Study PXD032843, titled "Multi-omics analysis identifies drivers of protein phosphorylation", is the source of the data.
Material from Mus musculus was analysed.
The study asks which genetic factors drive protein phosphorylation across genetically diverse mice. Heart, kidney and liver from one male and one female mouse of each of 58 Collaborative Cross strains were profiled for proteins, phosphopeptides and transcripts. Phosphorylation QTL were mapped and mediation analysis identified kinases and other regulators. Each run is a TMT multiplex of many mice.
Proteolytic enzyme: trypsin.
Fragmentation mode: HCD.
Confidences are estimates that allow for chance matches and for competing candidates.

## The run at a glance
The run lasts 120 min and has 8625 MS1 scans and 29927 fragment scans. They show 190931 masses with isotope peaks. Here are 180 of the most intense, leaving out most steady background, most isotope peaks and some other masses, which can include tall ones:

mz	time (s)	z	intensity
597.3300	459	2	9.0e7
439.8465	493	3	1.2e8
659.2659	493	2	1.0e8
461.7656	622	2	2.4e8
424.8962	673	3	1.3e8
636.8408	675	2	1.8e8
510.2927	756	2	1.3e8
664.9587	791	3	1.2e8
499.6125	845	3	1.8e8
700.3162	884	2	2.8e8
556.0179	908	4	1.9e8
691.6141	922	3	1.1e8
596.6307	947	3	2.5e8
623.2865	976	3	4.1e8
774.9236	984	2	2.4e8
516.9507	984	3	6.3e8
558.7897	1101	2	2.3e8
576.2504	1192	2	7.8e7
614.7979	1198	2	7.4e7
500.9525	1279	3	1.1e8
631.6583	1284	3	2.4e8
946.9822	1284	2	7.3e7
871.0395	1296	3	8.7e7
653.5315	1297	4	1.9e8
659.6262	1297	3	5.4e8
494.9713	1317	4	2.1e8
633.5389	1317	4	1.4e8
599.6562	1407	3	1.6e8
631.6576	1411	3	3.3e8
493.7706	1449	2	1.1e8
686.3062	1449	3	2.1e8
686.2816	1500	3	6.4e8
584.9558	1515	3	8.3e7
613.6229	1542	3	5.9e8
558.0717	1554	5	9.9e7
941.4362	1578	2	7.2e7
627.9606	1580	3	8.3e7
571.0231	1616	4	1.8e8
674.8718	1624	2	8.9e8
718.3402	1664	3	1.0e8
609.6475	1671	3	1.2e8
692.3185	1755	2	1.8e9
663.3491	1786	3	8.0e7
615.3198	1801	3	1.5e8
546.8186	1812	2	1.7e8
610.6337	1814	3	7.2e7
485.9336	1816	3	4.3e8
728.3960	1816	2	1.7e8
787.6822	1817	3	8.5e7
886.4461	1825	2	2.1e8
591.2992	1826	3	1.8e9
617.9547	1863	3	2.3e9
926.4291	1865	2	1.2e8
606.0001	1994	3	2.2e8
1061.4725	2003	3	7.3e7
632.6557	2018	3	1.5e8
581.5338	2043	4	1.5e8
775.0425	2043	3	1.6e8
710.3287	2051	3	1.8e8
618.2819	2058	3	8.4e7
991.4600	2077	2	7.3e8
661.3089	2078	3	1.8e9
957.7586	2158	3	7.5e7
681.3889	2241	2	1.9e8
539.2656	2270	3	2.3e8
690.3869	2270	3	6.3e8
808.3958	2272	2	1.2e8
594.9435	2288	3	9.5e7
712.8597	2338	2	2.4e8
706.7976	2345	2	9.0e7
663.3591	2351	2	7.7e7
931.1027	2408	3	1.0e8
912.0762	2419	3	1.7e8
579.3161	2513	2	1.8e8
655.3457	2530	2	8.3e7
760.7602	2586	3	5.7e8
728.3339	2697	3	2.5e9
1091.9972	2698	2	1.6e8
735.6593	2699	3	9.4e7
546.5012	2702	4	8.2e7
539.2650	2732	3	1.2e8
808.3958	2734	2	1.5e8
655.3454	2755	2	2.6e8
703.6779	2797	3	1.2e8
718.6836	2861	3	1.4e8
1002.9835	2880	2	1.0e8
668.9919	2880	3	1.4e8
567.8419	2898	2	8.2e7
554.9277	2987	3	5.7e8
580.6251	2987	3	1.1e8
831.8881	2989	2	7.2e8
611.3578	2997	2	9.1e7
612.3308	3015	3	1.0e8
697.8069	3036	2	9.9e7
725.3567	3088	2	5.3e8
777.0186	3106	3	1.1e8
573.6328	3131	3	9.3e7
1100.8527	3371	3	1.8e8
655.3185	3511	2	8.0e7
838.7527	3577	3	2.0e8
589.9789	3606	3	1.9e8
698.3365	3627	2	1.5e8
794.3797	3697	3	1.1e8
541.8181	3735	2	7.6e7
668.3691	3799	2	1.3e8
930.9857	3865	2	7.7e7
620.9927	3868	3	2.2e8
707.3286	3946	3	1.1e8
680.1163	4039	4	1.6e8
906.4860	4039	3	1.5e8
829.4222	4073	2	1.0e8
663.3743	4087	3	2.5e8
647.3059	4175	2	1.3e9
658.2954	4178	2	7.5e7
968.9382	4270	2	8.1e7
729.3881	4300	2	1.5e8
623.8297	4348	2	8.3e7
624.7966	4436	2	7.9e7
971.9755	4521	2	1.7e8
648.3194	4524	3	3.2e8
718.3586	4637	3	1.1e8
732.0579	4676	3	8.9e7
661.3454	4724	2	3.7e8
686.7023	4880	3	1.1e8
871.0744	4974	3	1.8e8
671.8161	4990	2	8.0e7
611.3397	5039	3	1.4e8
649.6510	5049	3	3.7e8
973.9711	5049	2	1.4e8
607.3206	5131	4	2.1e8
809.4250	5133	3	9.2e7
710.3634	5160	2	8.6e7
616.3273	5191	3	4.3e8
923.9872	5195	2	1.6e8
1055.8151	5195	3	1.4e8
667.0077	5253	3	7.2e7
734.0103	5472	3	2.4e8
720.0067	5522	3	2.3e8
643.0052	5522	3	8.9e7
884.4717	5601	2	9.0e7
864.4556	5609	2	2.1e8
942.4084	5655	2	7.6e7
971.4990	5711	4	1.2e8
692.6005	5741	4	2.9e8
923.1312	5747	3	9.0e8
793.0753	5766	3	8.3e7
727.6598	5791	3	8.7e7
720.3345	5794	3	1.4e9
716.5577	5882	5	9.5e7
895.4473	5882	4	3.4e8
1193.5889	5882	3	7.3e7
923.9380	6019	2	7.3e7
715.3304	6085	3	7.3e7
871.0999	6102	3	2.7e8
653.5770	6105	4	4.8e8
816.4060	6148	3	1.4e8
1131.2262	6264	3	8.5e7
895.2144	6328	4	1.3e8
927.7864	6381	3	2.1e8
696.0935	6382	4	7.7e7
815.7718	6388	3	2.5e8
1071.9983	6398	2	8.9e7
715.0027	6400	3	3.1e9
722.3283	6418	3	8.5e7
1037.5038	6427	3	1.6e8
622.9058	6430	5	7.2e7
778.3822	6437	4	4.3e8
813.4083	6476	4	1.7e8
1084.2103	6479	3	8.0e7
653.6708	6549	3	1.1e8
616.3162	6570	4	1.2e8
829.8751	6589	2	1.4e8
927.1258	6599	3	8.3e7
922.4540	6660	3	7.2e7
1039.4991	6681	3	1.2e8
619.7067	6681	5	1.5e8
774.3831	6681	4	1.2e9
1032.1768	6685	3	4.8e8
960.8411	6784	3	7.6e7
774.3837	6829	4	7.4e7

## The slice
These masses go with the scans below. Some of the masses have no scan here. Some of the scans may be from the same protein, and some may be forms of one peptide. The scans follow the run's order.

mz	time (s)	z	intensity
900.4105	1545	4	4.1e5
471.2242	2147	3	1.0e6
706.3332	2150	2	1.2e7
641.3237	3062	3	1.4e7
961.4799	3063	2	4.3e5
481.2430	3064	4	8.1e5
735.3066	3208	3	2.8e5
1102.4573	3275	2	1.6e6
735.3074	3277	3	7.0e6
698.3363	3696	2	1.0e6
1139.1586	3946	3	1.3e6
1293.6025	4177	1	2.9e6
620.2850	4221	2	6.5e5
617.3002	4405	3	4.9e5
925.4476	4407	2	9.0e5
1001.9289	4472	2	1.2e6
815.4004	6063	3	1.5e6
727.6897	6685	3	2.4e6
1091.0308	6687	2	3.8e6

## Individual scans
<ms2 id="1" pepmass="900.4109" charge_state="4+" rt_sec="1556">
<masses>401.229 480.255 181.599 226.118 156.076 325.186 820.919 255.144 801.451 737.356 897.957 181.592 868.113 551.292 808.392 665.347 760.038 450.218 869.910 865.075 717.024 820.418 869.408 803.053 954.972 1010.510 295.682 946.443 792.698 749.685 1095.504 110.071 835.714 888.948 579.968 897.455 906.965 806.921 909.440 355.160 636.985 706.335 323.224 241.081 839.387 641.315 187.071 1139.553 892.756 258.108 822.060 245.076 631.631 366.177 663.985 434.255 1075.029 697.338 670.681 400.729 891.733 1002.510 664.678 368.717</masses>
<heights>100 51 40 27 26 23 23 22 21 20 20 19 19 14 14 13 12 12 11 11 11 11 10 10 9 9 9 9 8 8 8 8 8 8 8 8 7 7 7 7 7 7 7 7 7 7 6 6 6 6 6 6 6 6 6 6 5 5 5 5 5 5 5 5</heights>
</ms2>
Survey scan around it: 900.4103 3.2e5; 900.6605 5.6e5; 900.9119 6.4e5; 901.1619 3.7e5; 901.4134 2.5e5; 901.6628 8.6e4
Rank 1: (+304.21)-ERQT(+79.97)PERPTEEPGPQEEEGETAGEAPQVH [confident]
Source protein: Spectrin beta chain, erythrocytic (Sptb, P15508)
Fragment assignments: immonium H 110.071, y1 156.076, int. EG 187.071, int. PQ 226.118, y2 255.144, int. QE 258.108, b2^2 295.682, int. PQV 325.186, int. PQE 355.160, y3-17 366.177, b4-98^2 401.229, b1 434.255, b4^2 450.218, y4 480.255, y5 551.292, b7^2 641.315, b15^3 706.335, y7 737.356, b4-98 801.451, y8 808.392, b11-98^2 820.418, b11^2 869.408, b11^2 M+1 869.910, b13-98^2 897.455, y9 909.440, b13^2 946.443, y11 1095.504

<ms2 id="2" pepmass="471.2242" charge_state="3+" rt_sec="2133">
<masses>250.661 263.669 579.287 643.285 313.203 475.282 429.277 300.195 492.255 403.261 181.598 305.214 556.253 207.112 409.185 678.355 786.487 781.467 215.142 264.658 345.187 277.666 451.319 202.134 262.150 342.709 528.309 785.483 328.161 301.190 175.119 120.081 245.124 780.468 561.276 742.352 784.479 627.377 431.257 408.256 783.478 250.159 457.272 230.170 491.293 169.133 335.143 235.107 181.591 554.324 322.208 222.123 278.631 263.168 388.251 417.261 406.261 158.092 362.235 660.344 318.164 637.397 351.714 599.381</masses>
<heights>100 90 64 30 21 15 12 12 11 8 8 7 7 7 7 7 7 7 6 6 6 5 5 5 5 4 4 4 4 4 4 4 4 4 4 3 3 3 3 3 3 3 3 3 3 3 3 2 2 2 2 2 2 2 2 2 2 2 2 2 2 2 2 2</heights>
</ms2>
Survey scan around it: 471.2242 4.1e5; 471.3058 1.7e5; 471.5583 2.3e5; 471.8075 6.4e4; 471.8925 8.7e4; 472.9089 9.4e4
Rank 1: (+304.21)-TS(+79.97)PVSFM(+15.99)SR [confident]
Source protein: Spectrin beta chain, erythrocytic (Sptb, P15508)
Fragment assignments: immonium F 120.081, y1-17 158.092, y1 175.119, y2-17 245.124, y2 262.150, y4^2 278.631, whole tag 305.214, y3-64 345.187, b1 406.261, y3 409.185, b2-98 475.282, y4-64 492.255, y4 556.253, y5-64 579.287, y5 643.285, y6-64 678.355, y6 742.352

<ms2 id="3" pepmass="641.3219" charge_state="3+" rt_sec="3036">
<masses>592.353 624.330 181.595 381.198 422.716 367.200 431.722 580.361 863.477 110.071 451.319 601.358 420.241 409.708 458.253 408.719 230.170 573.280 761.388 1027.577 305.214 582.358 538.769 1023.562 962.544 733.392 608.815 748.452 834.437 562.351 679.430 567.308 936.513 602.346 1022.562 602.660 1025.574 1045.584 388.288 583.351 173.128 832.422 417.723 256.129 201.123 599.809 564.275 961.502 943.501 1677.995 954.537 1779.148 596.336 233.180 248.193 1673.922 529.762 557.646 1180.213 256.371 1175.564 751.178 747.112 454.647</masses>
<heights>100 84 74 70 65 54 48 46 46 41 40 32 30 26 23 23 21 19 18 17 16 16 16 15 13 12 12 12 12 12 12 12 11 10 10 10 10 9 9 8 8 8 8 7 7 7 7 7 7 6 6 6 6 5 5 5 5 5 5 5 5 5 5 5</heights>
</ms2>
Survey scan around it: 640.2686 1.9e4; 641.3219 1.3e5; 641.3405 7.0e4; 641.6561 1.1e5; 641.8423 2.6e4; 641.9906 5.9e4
Rank 1: (+304.21)-DFGHTVDS(+79.97)VEK(+304.21) [confident]
Source protein: Spectrin beta chain, erythrocytic (Sptb, P15508)
Fragment assignments: immonium H 110.071, int. TV-28 173.128, int. TV 201.123, whole tag 305.214, b4^2 381.198, b1 420.241, b5-18^2 422.716, b5^2 431.722, y1 451.319, b7-18^2 529.762, b7^2 538.769, y2-18 562.351, b2 567.308, b8-98^2 573.280, y2 580.361, a3 596.336, b3 624.330, y3 679.430, a4 733.392, y4-98 748.452, b4 761.388, y5-98 863.477, b6-18 943.501, b6 961.502, y6-98 962.544

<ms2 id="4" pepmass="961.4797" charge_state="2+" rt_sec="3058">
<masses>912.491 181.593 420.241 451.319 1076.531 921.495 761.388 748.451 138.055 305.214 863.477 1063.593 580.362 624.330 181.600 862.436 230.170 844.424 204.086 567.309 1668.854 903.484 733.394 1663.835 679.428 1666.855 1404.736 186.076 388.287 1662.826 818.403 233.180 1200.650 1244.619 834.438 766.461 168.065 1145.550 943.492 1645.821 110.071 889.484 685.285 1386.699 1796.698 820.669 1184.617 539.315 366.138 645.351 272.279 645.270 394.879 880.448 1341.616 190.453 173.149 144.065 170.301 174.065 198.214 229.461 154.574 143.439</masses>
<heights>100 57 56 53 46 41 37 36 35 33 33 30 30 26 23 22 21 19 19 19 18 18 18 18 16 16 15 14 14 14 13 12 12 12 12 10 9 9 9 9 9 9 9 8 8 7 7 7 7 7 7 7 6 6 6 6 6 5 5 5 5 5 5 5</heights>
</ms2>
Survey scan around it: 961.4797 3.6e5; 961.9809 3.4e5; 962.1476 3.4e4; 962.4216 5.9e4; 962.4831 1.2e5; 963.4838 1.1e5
Same neutral mass as scan 3, at another charge and at about the same time. Recurring here: scan 3's b1, b2, b3, b4, y1, y2 and y3.
Rank 1: (+304.21)-DFGHTVDS(+79.97)VEK(+304.21) [confident]
Source protein: Spectrin beta chain, erythrocytic (Sptb, P15508)
Fragment assignments: immonium H 110.071, whole tag 305.214, b1 420.241, y1 451.319, a2 539.315, b2 567.309, y2 580.362, b3 624.330, y3 679.428, a4 733.394, y4-98 748.451, b4 761.388, a5 834.438, b5-18 844.424, b5 862.436, y5-98 863.477, p-98^2 912.491, b6-18 943.492, y7-98 1063.593, b7 1076.531, b8-98 1145.550, y8-98 1200.650, b9-98 1244.619, y10-98 1404.736

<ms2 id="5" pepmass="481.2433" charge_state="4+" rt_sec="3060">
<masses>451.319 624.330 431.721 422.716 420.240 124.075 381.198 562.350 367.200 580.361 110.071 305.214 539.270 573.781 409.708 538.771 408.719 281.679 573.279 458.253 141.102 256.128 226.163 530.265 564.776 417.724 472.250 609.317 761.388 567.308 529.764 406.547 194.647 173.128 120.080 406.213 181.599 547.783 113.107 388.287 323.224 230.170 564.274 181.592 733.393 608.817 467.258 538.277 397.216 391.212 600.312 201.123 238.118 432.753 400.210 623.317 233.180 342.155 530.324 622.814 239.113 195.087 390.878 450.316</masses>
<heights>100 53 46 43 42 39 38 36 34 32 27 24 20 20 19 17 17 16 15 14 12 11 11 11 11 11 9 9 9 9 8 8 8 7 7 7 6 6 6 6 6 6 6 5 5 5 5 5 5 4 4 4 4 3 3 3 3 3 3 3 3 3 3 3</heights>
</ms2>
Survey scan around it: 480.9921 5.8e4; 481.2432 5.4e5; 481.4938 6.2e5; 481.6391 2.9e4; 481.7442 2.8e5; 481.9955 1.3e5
Same neutral mass as scan 3, at another charge and at about the same time. A modification may sit on another residue here, which would move the fragments between the two sites. Recurring here: that scan's b1, b2, b3, b4, b4^2, y1 and y2.
Rank 1: (+304.21)-DFGHT(+79.97)VDSVEK(+304.21) [likely] or (+304.21)-DFGHTVDS(+79.97)VEK(+304.21) [unlikely]
Too few site-determining ions to place the modification firmly.
Source protein: Spectrin beta chain, erythrocytic (Sptb, P15508)
Fragment assignments under the best match: immonium H 110.071, immonium F 120.080, int. GH 195.087, y1^2 226.163, y2-18^2 281.679, whole tag 305.214, int. FGH 342.155, b4^2 381.198, b1 420.240, b5-98^2 422.716, y1 451.319, b6-98^2 472.250, b7-98^2 529.764, y2-18 562.350, b2 567.308, b8-98^2 573.279, b8-98^2 M+1 573.781, y2 580.361, b9-98^2 622.814, b9-98^2 M+1 623.317, b3 624.330, a4 733.393, b4 761.388

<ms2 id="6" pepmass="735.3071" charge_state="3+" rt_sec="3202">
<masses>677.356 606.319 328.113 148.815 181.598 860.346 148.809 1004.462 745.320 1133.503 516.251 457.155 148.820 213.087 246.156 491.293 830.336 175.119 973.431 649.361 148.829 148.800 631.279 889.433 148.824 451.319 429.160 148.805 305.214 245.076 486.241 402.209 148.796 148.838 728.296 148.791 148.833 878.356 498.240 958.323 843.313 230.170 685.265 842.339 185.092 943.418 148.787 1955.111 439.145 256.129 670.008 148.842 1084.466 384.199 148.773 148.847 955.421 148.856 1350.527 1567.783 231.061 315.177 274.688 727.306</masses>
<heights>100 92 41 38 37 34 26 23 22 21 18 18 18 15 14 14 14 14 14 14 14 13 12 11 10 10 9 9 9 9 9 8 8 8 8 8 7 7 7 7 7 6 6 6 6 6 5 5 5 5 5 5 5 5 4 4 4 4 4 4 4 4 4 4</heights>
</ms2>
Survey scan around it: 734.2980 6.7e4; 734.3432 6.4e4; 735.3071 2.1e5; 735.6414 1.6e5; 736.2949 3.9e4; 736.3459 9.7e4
Rank 1: (+304.21)-WDAPDDELDNDNSS(+79.97)AR [probable] or (+304.21)-WDAPDDELDNDNS(+79.97)SAR [unlikely]
Too few site-determining ions to place the modification firmly.
Source protein: Spectrin beta chain, erythrocytic (Sptb, P15508)
Fragment assignments under the best match: y1 175.119, int. PD-28 185.092, int. PD 213.087, int. DD 231.061, int. DE 245.076, y2 246.156, whole tag 305.214, y3-98 315.177, int. PDD 328.113, y4-98 402.209, int. PDDE 457.155, b1 491.293, y5-98 516.251, b2 606.319, y6-98 631.279, a3 649.361, b3 677.356, int. PDDELD 685.265, y7-98 745.320, y8-98 860.346, b5 889.433, y8 958.323, y9-98 973.431, b6 1004.462, b7 1133.503

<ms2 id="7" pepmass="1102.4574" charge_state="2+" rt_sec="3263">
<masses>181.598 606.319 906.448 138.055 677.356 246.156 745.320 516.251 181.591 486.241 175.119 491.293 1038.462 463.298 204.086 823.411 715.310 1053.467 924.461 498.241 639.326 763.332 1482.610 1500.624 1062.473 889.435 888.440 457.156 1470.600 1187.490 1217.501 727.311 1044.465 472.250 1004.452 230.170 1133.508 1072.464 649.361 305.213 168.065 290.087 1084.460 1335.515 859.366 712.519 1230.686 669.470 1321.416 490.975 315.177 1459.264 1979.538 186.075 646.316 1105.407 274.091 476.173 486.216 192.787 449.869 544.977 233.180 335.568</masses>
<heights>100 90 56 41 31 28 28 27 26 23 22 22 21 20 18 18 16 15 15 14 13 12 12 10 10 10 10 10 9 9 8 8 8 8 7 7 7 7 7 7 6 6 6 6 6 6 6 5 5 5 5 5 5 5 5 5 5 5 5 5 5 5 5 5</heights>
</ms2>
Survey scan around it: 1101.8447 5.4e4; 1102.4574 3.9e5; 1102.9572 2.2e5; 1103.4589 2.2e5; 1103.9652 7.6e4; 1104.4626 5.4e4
Same neutral mass as scan 6, in a different charge state. The peaks in common include that scan's b1, b2, b3, b5, b7, y1 and y2.
Rank 1: (+304.21)-WDAPDDELDNDNSS(+79.97)AR [probable] or (+304.21)-WDAPDDELDNDNS(+79.97)SAR [unlikely]
Too few site-determining ions to place the modification firmly.
Source protein: Spectrin beta chain, erythrocytic (Sptb, P15508)
Fragment assignments under the best match: y1 175.119, y2 246.156, whole tag 305.213, y3-98 315.177, int. PDDE 457.156, a1 463.298, b1 491.293, y5-98 516.251, b2 606.319, a3 649.361, b3 677.356, y7-98 745.320, b5 889.435, p-98^2 1053.467, b7 1133.508, y11-98 1217.501, y14-98 1500.624

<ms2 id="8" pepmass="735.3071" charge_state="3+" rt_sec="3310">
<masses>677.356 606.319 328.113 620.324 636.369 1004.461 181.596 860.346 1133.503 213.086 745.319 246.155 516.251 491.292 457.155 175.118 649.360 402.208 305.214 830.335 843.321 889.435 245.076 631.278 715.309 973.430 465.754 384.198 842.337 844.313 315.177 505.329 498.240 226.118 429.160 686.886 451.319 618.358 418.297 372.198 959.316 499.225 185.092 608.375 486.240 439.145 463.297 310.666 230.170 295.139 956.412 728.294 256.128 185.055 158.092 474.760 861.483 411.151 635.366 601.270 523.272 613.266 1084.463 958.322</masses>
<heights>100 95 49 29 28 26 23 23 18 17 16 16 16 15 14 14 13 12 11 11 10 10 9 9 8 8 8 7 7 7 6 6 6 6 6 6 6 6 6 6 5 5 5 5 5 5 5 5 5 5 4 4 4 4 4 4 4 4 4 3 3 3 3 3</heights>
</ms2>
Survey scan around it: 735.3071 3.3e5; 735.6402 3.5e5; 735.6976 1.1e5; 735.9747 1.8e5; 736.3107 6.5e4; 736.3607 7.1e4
The same precursor as scan 6, but 2 min later. The peaks in common include scan 6's b2, b3, b5, b6, b7, y1, y2 and y8.
Rank 1: (+304.21)-WDAPDDELDNDNSS(+79.97)AR [likely] or (+304.21)-WDAPDDELDNDNS(+79.97)SAR [unlikely]
Too few site-determining ions to place the modification firmly.
Source protein: Spectrin beta chain, erythrocytic (Sptb, P15508)
Fragment assignments under the best match: y1-17 158.092, y1 175.118, int. PD-28 185.092, int. PD 213.086, int. DE 245.076, y2 246.155, whole tag 305.214, y3-98 315.177, int. PDD 328.113, y4-98 402.208, int. PDDE 457.155, a1 463.297, b1 491.292, y5-98 516.251, b2 606.319, y6-98 631.278, a3 649.360, b3 677.356, y7-98 745.319, y8-98 860.346, b5 889.435, y8 958.322, y9-98 973.430, b6 1004.461, b7 1133.503

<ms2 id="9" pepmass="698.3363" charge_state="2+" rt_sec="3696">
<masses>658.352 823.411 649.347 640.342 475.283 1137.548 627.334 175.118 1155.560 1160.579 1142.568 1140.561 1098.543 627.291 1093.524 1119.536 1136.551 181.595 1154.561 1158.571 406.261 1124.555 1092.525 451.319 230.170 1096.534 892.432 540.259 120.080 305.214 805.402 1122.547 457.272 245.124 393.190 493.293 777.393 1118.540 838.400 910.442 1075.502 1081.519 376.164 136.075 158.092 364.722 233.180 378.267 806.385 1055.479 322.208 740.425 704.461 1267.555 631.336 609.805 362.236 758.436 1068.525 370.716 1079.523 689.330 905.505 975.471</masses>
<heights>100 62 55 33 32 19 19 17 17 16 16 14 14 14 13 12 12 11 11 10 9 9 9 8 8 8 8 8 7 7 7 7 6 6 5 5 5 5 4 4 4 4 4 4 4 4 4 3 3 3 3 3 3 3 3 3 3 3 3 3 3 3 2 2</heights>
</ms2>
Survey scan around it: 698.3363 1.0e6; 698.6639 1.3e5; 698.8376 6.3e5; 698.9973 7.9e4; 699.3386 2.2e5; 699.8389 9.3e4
Relative to scan 2, this peptide measures about 15.99 Da lighter. Recurring here: scan 2's b1 and y1. Shifted by that mass: scan 2's y3 to 393.190, y4 to 540.259, y5 to 627.291.
Rank 1: (+304.21)-TS(+79.97)PVSFMSR [confident]
Source protein: Spectrin beta chain, erythrocytic (Sptb, P15508)
Fragment assignments: immonium F 120.080, y1-17 158.092, y1 175.118, y2-17 245.124, whole tag 305.214, y3-17 376.164, a1 378.267, y3 393.190, b1 406.261, b2-98 475.283, y4 540.259, y5 627.291, p-98^2 649.347, p-18^2 689.330, b5-98 758.436, y7-18 805.402, y7-17 806.385, y7 823.411, b5-18 838.400, y8-98 892.432, b6-98 905.505

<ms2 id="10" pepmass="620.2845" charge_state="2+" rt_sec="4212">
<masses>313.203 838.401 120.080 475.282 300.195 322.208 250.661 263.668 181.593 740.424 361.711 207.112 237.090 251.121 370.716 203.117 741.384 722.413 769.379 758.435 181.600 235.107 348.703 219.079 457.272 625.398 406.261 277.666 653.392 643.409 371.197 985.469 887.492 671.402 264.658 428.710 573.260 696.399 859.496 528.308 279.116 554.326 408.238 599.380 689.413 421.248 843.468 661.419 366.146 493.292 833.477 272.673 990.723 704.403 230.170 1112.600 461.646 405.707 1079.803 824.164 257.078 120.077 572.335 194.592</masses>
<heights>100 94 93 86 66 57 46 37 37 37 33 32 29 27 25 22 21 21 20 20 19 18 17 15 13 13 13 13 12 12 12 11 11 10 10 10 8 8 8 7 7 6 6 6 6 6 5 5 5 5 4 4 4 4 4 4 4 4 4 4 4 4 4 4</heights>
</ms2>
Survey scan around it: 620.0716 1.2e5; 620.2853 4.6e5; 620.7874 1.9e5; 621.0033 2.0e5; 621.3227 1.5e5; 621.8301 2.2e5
Rank 1: (+304.21)-TS(+79.97)PVSFMS [confident]
Source protein: Spectrin beta chain, erythrocytic (Sptb, P15508)
Fragment assignments: immonium F 120.080, y2-18 219.079, y2 237.090, y3-18 366.146, b1 406.261, b2-98 475.282, b3-98 572.335, b2 573.260, b4-98 671.402, a4 741.384, b5-98 758.435, b4 769.379, b5-18 838.401, b6-18 985.469

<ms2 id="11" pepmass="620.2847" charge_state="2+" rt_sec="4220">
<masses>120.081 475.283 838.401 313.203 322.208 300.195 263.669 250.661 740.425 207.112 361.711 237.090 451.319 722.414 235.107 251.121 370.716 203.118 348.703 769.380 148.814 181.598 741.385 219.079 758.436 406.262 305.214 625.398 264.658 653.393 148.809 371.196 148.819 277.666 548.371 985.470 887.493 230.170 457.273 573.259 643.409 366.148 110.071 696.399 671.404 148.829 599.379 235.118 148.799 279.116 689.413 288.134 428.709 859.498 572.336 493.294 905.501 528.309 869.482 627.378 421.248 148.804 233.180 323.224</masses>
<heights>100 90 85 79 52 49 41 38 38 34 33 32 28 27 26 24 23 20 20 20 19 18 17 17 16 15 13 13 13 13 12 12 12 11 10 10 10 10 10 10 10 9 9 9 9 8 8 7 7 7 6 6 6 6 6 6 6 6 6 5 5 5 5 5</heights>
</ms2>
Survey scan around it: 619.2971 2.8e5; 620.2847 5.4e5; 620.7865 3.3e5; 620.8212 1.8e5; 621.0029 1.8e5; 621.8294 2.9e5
The same precursor as scan 10 and at about the same time. The peaks in common include that scan's b1, b2, b4 and y2.
Rank 1: (+304.21)-TS(+79.97)PVSFMS [confident]
Source protein: Spectrin beta chain, erythrocytic (Sptb, P15508)
Fragment assignments: immonium F 120.081, y2-18 219.079, y2 237.090, whole tag 305.214, y3-18 366.148, b1 406.262, b2-98 475.283, b3-98 572.336, b2 573.259, b4-98 671.404, a4 741.385, b5-98 758.436, b4 769.380, b5-18 838.401, b6-98 905.501, b6-18 985.470

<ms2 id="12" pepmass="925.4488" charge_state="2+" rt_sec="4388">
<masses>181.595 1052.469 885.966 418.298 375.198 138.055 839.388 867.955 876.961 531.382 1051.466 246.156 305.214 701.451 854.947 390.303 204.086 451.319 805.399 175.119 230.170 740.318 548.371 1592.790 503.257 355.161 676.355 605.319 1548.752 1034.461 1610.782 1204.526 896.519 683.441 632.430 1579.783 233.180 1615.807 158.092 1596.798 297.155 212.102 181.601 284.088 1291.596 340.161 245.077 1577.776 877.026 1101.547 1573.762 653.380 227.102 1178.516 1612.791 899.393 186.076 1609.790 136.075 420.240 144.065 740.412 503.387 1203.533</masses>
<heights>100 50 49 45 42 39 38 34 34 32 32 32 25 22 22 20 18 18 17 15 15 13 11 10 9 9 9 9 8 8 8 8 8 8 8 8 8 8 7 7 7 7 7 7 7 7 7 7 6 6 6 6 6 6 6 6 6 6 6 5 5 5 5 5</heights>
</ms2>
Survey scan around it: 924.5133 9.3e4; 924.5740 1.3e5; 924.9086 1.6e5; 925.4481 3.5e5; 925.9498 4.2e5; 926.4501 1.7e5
Rank 1: (+304.21)-LLTS(+79.97)PDVSYDEAR [confident]
Source protein: Spectrin beta chain, erythrocytic (Sptb, P15508)
Fragment assignments: immonium Y 136.075, y1-17 158.092, y1 175.119, y2 246.156, whole tag 305.214, y3 375.198, a1 390.303, b1 418.298, a2 503.387, b2 531.382, b3 632.430, b4-98 701.451, y6 740.318, y7 839.388, y9 1051.466

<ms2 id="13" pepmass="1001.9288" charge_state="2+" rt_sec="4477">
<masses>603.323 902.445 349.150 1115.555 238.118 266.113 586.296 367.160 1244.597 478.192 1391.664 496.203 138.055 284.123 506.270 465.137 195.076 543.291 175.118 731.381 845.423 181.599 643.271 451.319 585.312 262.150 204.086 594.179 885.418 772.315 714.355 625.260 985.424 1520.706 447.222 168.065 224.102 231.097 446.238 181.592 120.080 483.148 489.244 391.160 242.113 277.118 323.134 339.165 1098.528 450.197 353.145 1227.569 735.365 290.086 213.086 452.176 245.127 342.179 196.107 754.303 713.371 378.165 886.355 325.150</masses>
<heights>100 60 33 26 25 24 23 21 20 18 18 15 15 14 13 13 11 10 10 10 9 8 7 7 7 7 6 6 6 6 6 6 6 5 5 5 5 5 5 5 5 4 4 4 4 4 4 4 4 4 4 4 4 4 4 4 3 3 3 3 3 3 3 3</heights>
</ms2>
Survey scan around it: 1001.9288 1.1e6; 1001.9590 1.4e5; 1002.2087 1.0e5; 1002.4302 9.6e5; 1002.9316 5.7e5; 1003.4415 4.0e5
Rank 1: (+42.01)-TS(+79.97)ATEFENVGNQPPFSR [probable] or (+42.01)-T(+79.97)SATEFENVGNQPPFSR [unlikely]
Too few site-determining ions to place the modification firmly.
Source protein: Spectrin beta chain, erythrocytic (Sptb, P15508)
Fragment assignments under the best match: immonium F 120.080, y1 175.118, b2-98 213.086, int. TE 231.097, int. PF 245.127, y2 262.150, int. EF 277.118, b3-98 284.123, int. PPF 342.179, int. TEF 378.165, int. FEN 391.160, b4-18 465.137, b4 483.148, y4-17 489.244, y4 506.270, y5-18 585.312, y5-17 586.296, b5-18 594.179, y5 603.323, y6-18 713.371, y6-17 714.355, y6 731.381, y7 845.423, y8-17 885.418, y8 902.445, y10-17 1098.528, y10 1115.555, y11-17 1227.569, y11 1244.597, y12 1391.664, y13 1520.706

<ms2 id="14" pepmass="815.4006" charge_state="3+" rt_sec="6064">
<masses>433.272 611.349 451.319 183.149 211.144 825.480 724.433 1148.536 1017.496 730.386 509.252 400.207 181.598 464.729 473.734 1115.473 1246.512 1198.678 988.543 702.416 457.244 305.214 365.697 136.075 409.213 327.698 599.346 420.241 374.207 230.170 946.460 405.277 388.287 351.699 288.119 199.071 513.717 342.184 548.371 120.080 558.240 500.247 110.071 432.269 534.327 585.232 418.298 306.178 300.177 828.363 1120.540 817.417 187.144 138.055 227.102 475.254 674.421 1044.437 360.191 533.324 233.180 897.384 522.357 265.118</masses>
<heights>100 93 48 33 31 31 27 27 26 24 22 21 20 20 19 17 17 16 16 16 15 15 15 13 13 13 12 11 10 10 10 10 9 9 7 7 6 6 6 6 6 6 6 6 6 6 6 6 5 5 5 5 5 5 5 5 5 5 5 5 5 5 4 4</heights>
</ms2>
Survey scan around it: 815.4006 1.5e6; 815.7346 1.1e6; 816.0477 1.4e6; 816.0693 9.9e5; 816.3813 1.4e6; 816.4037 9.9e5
Rank 1: (+304.21)-QPS(+79.97)MSEAMPLYTLC(+57.02)K(+304.21) [confident]
Source protein: RNA polymerase II subunit A C-terminal domain phosphatase (Ctdp1, Q7TSG2)
Fragment assignments: immonium Y 136.075, int. PL-28 183.149, int. PL 211.144, int. YT 265.118, int. SEA 288.119, whole tag 305.214, y2^2 306.178, int. MPL 342.184, int. PLY 374.207, a1 405.277, b1 433.272, y1 451.319, int. PLYT 475.254, b3-98 599.346, y2 611.349, y3 724.433, b4-98 730.386, b5-98 817.417, y4 825.480, b4 828.363, b5-18 897.384, b6-98 946.460, y5 988.543, b7-98 1017.496, b6 1044.437, b7 1115.473, b8-98 1148.536, y7 1198.678, b8 1246.512

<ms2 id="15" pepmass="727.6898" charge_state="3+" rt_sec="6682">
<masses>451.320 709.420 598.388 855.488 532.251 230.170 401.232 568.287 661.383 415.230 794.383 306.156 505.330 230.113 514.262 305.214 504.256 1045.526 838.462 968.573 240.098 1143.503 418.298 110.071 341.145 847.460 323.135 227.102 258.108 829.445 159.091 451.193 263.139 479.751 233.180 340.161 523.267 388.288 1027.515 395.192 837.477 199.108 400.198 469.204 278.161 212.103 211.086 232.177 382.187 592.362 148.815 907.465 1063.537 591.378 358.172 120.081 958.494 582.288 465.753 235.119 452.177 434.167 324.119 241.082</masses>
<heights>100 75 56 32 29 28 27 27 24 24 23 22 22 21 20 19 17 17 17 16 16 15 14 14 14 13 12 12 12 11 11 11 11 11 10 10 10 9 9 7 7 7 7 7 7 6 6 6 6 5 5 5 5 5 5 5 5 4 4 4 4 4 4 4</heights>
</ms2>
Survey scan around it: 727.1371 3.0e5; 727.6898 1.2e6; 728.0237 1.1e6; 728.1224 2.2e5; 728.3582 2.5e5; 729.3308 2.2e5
Rank 1: (+304.21)-LSSS(+79.97)WESLLPEPAHPF [probable] or (+304.21)-LSSSWES(+79.97)LLPEPAHPF [unlikely]
Too few site-determining ions to place the modification firmly.
Source protein: Spectrin beta chain, erythrocytic (Sptb, P15508)
Fragment assignments under the best match: immonium H 110.071, immonium F 120.081, immonium W 159.091, y2 263.139, whole tag 305.214, int. PAH 306.156, y6-18^2 340.161, y3-18 382.187, int. PEPA 395.192, y3 400.198, b1 418.298, b2 505.330, int. PEPAH 532.251, y5 568.287, b3 592.362, b4-98 661.383, y7 794.383, b5-98 847.460, y8 907.465, b7-98 1063.537, b7-18 1143.503

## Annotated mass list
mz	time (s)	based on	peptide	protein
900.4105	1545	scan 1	(+304.21)-ERQT(+79.97)PERPTEEPGPQEEEGETAGEAPQVH	Sptb
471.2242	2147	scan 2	(+304.21)-TS(+79.97)PVSFM(+15.99)SR	Sptb
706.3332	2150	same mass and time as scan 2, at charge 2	(+304.21)-TS(+79.97)PVSFM(+15.99)SR	Sptb
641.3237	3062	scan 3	(+304.21)-DFGHTVDS(+79.97)VEK(+304.21)	Sptb
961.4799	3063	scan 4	(+304.21)-DFGHTVDS(+79.97)VEK(+304.21)	Sptb
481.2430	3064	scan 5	(+304.21)-DFGHT(+79.97)VDSVEK(+304.21) (site uncertain)	Sptb
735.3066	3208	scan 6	(+304.21)-WDAPDDELDNDNSS(+79.97)AR (site uncertain)	Sptb
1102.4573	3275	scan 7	(+304.21)-WDAPDDELDNDNSS(+79.97)AR (site uncertain)	Sptb
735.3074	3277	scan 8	(+304.21)-WDAPDDELDNDNSS(+79.97)AR (site uncertain)	Sptb
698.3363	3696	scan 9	(+304.21)-TS(+79.97)PVSFMSR	Sptb
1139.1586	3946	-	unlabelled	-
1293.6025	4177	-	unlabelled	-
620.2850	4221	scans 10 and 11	(+304.21)-TS(+79.97)PVSFMS	Sptb
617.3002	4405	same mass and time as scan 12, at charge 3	(+304.21)-LLTS(+79.97)PDVSYDEAR	Sptb
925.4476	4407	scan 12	(+304.21)-LLTS(+79.97)PDVSYDEAR	Sptb
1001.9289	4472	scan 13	(+42.01)-TS(+79.97)ATEFENVGNQPPFSR (site uncertain)	Sptb
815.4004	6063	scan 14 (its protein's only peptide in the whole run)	(+304.21)-QPS(+79.97)MSEAMPLYTLC(+57.02)K(+304.21)	Ctdp1 (rests on one peptide)
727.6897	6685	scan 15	(+304.21)-LSSS(+79.97)WESLLPEPAHPF (site uncertain)	Sptb
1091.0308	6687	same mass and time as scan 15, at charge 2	(+304.21)-LSSS(+79.97)WESLLPEPAHPF (site uncertain)	Sptb

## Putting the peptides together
- Scans 1, 2, 3, 4, 5, 6, 7, 8, 9, 10, 11, 12, 13 and 15: 8 peptides of Spectrin beta chain, erythrocytic (Sptb, P15508). These scans cover residues 2-18, 23-38, 1286-1298, 2027-2037, 2069-2097 and 2104-2128 of its 2128 residues.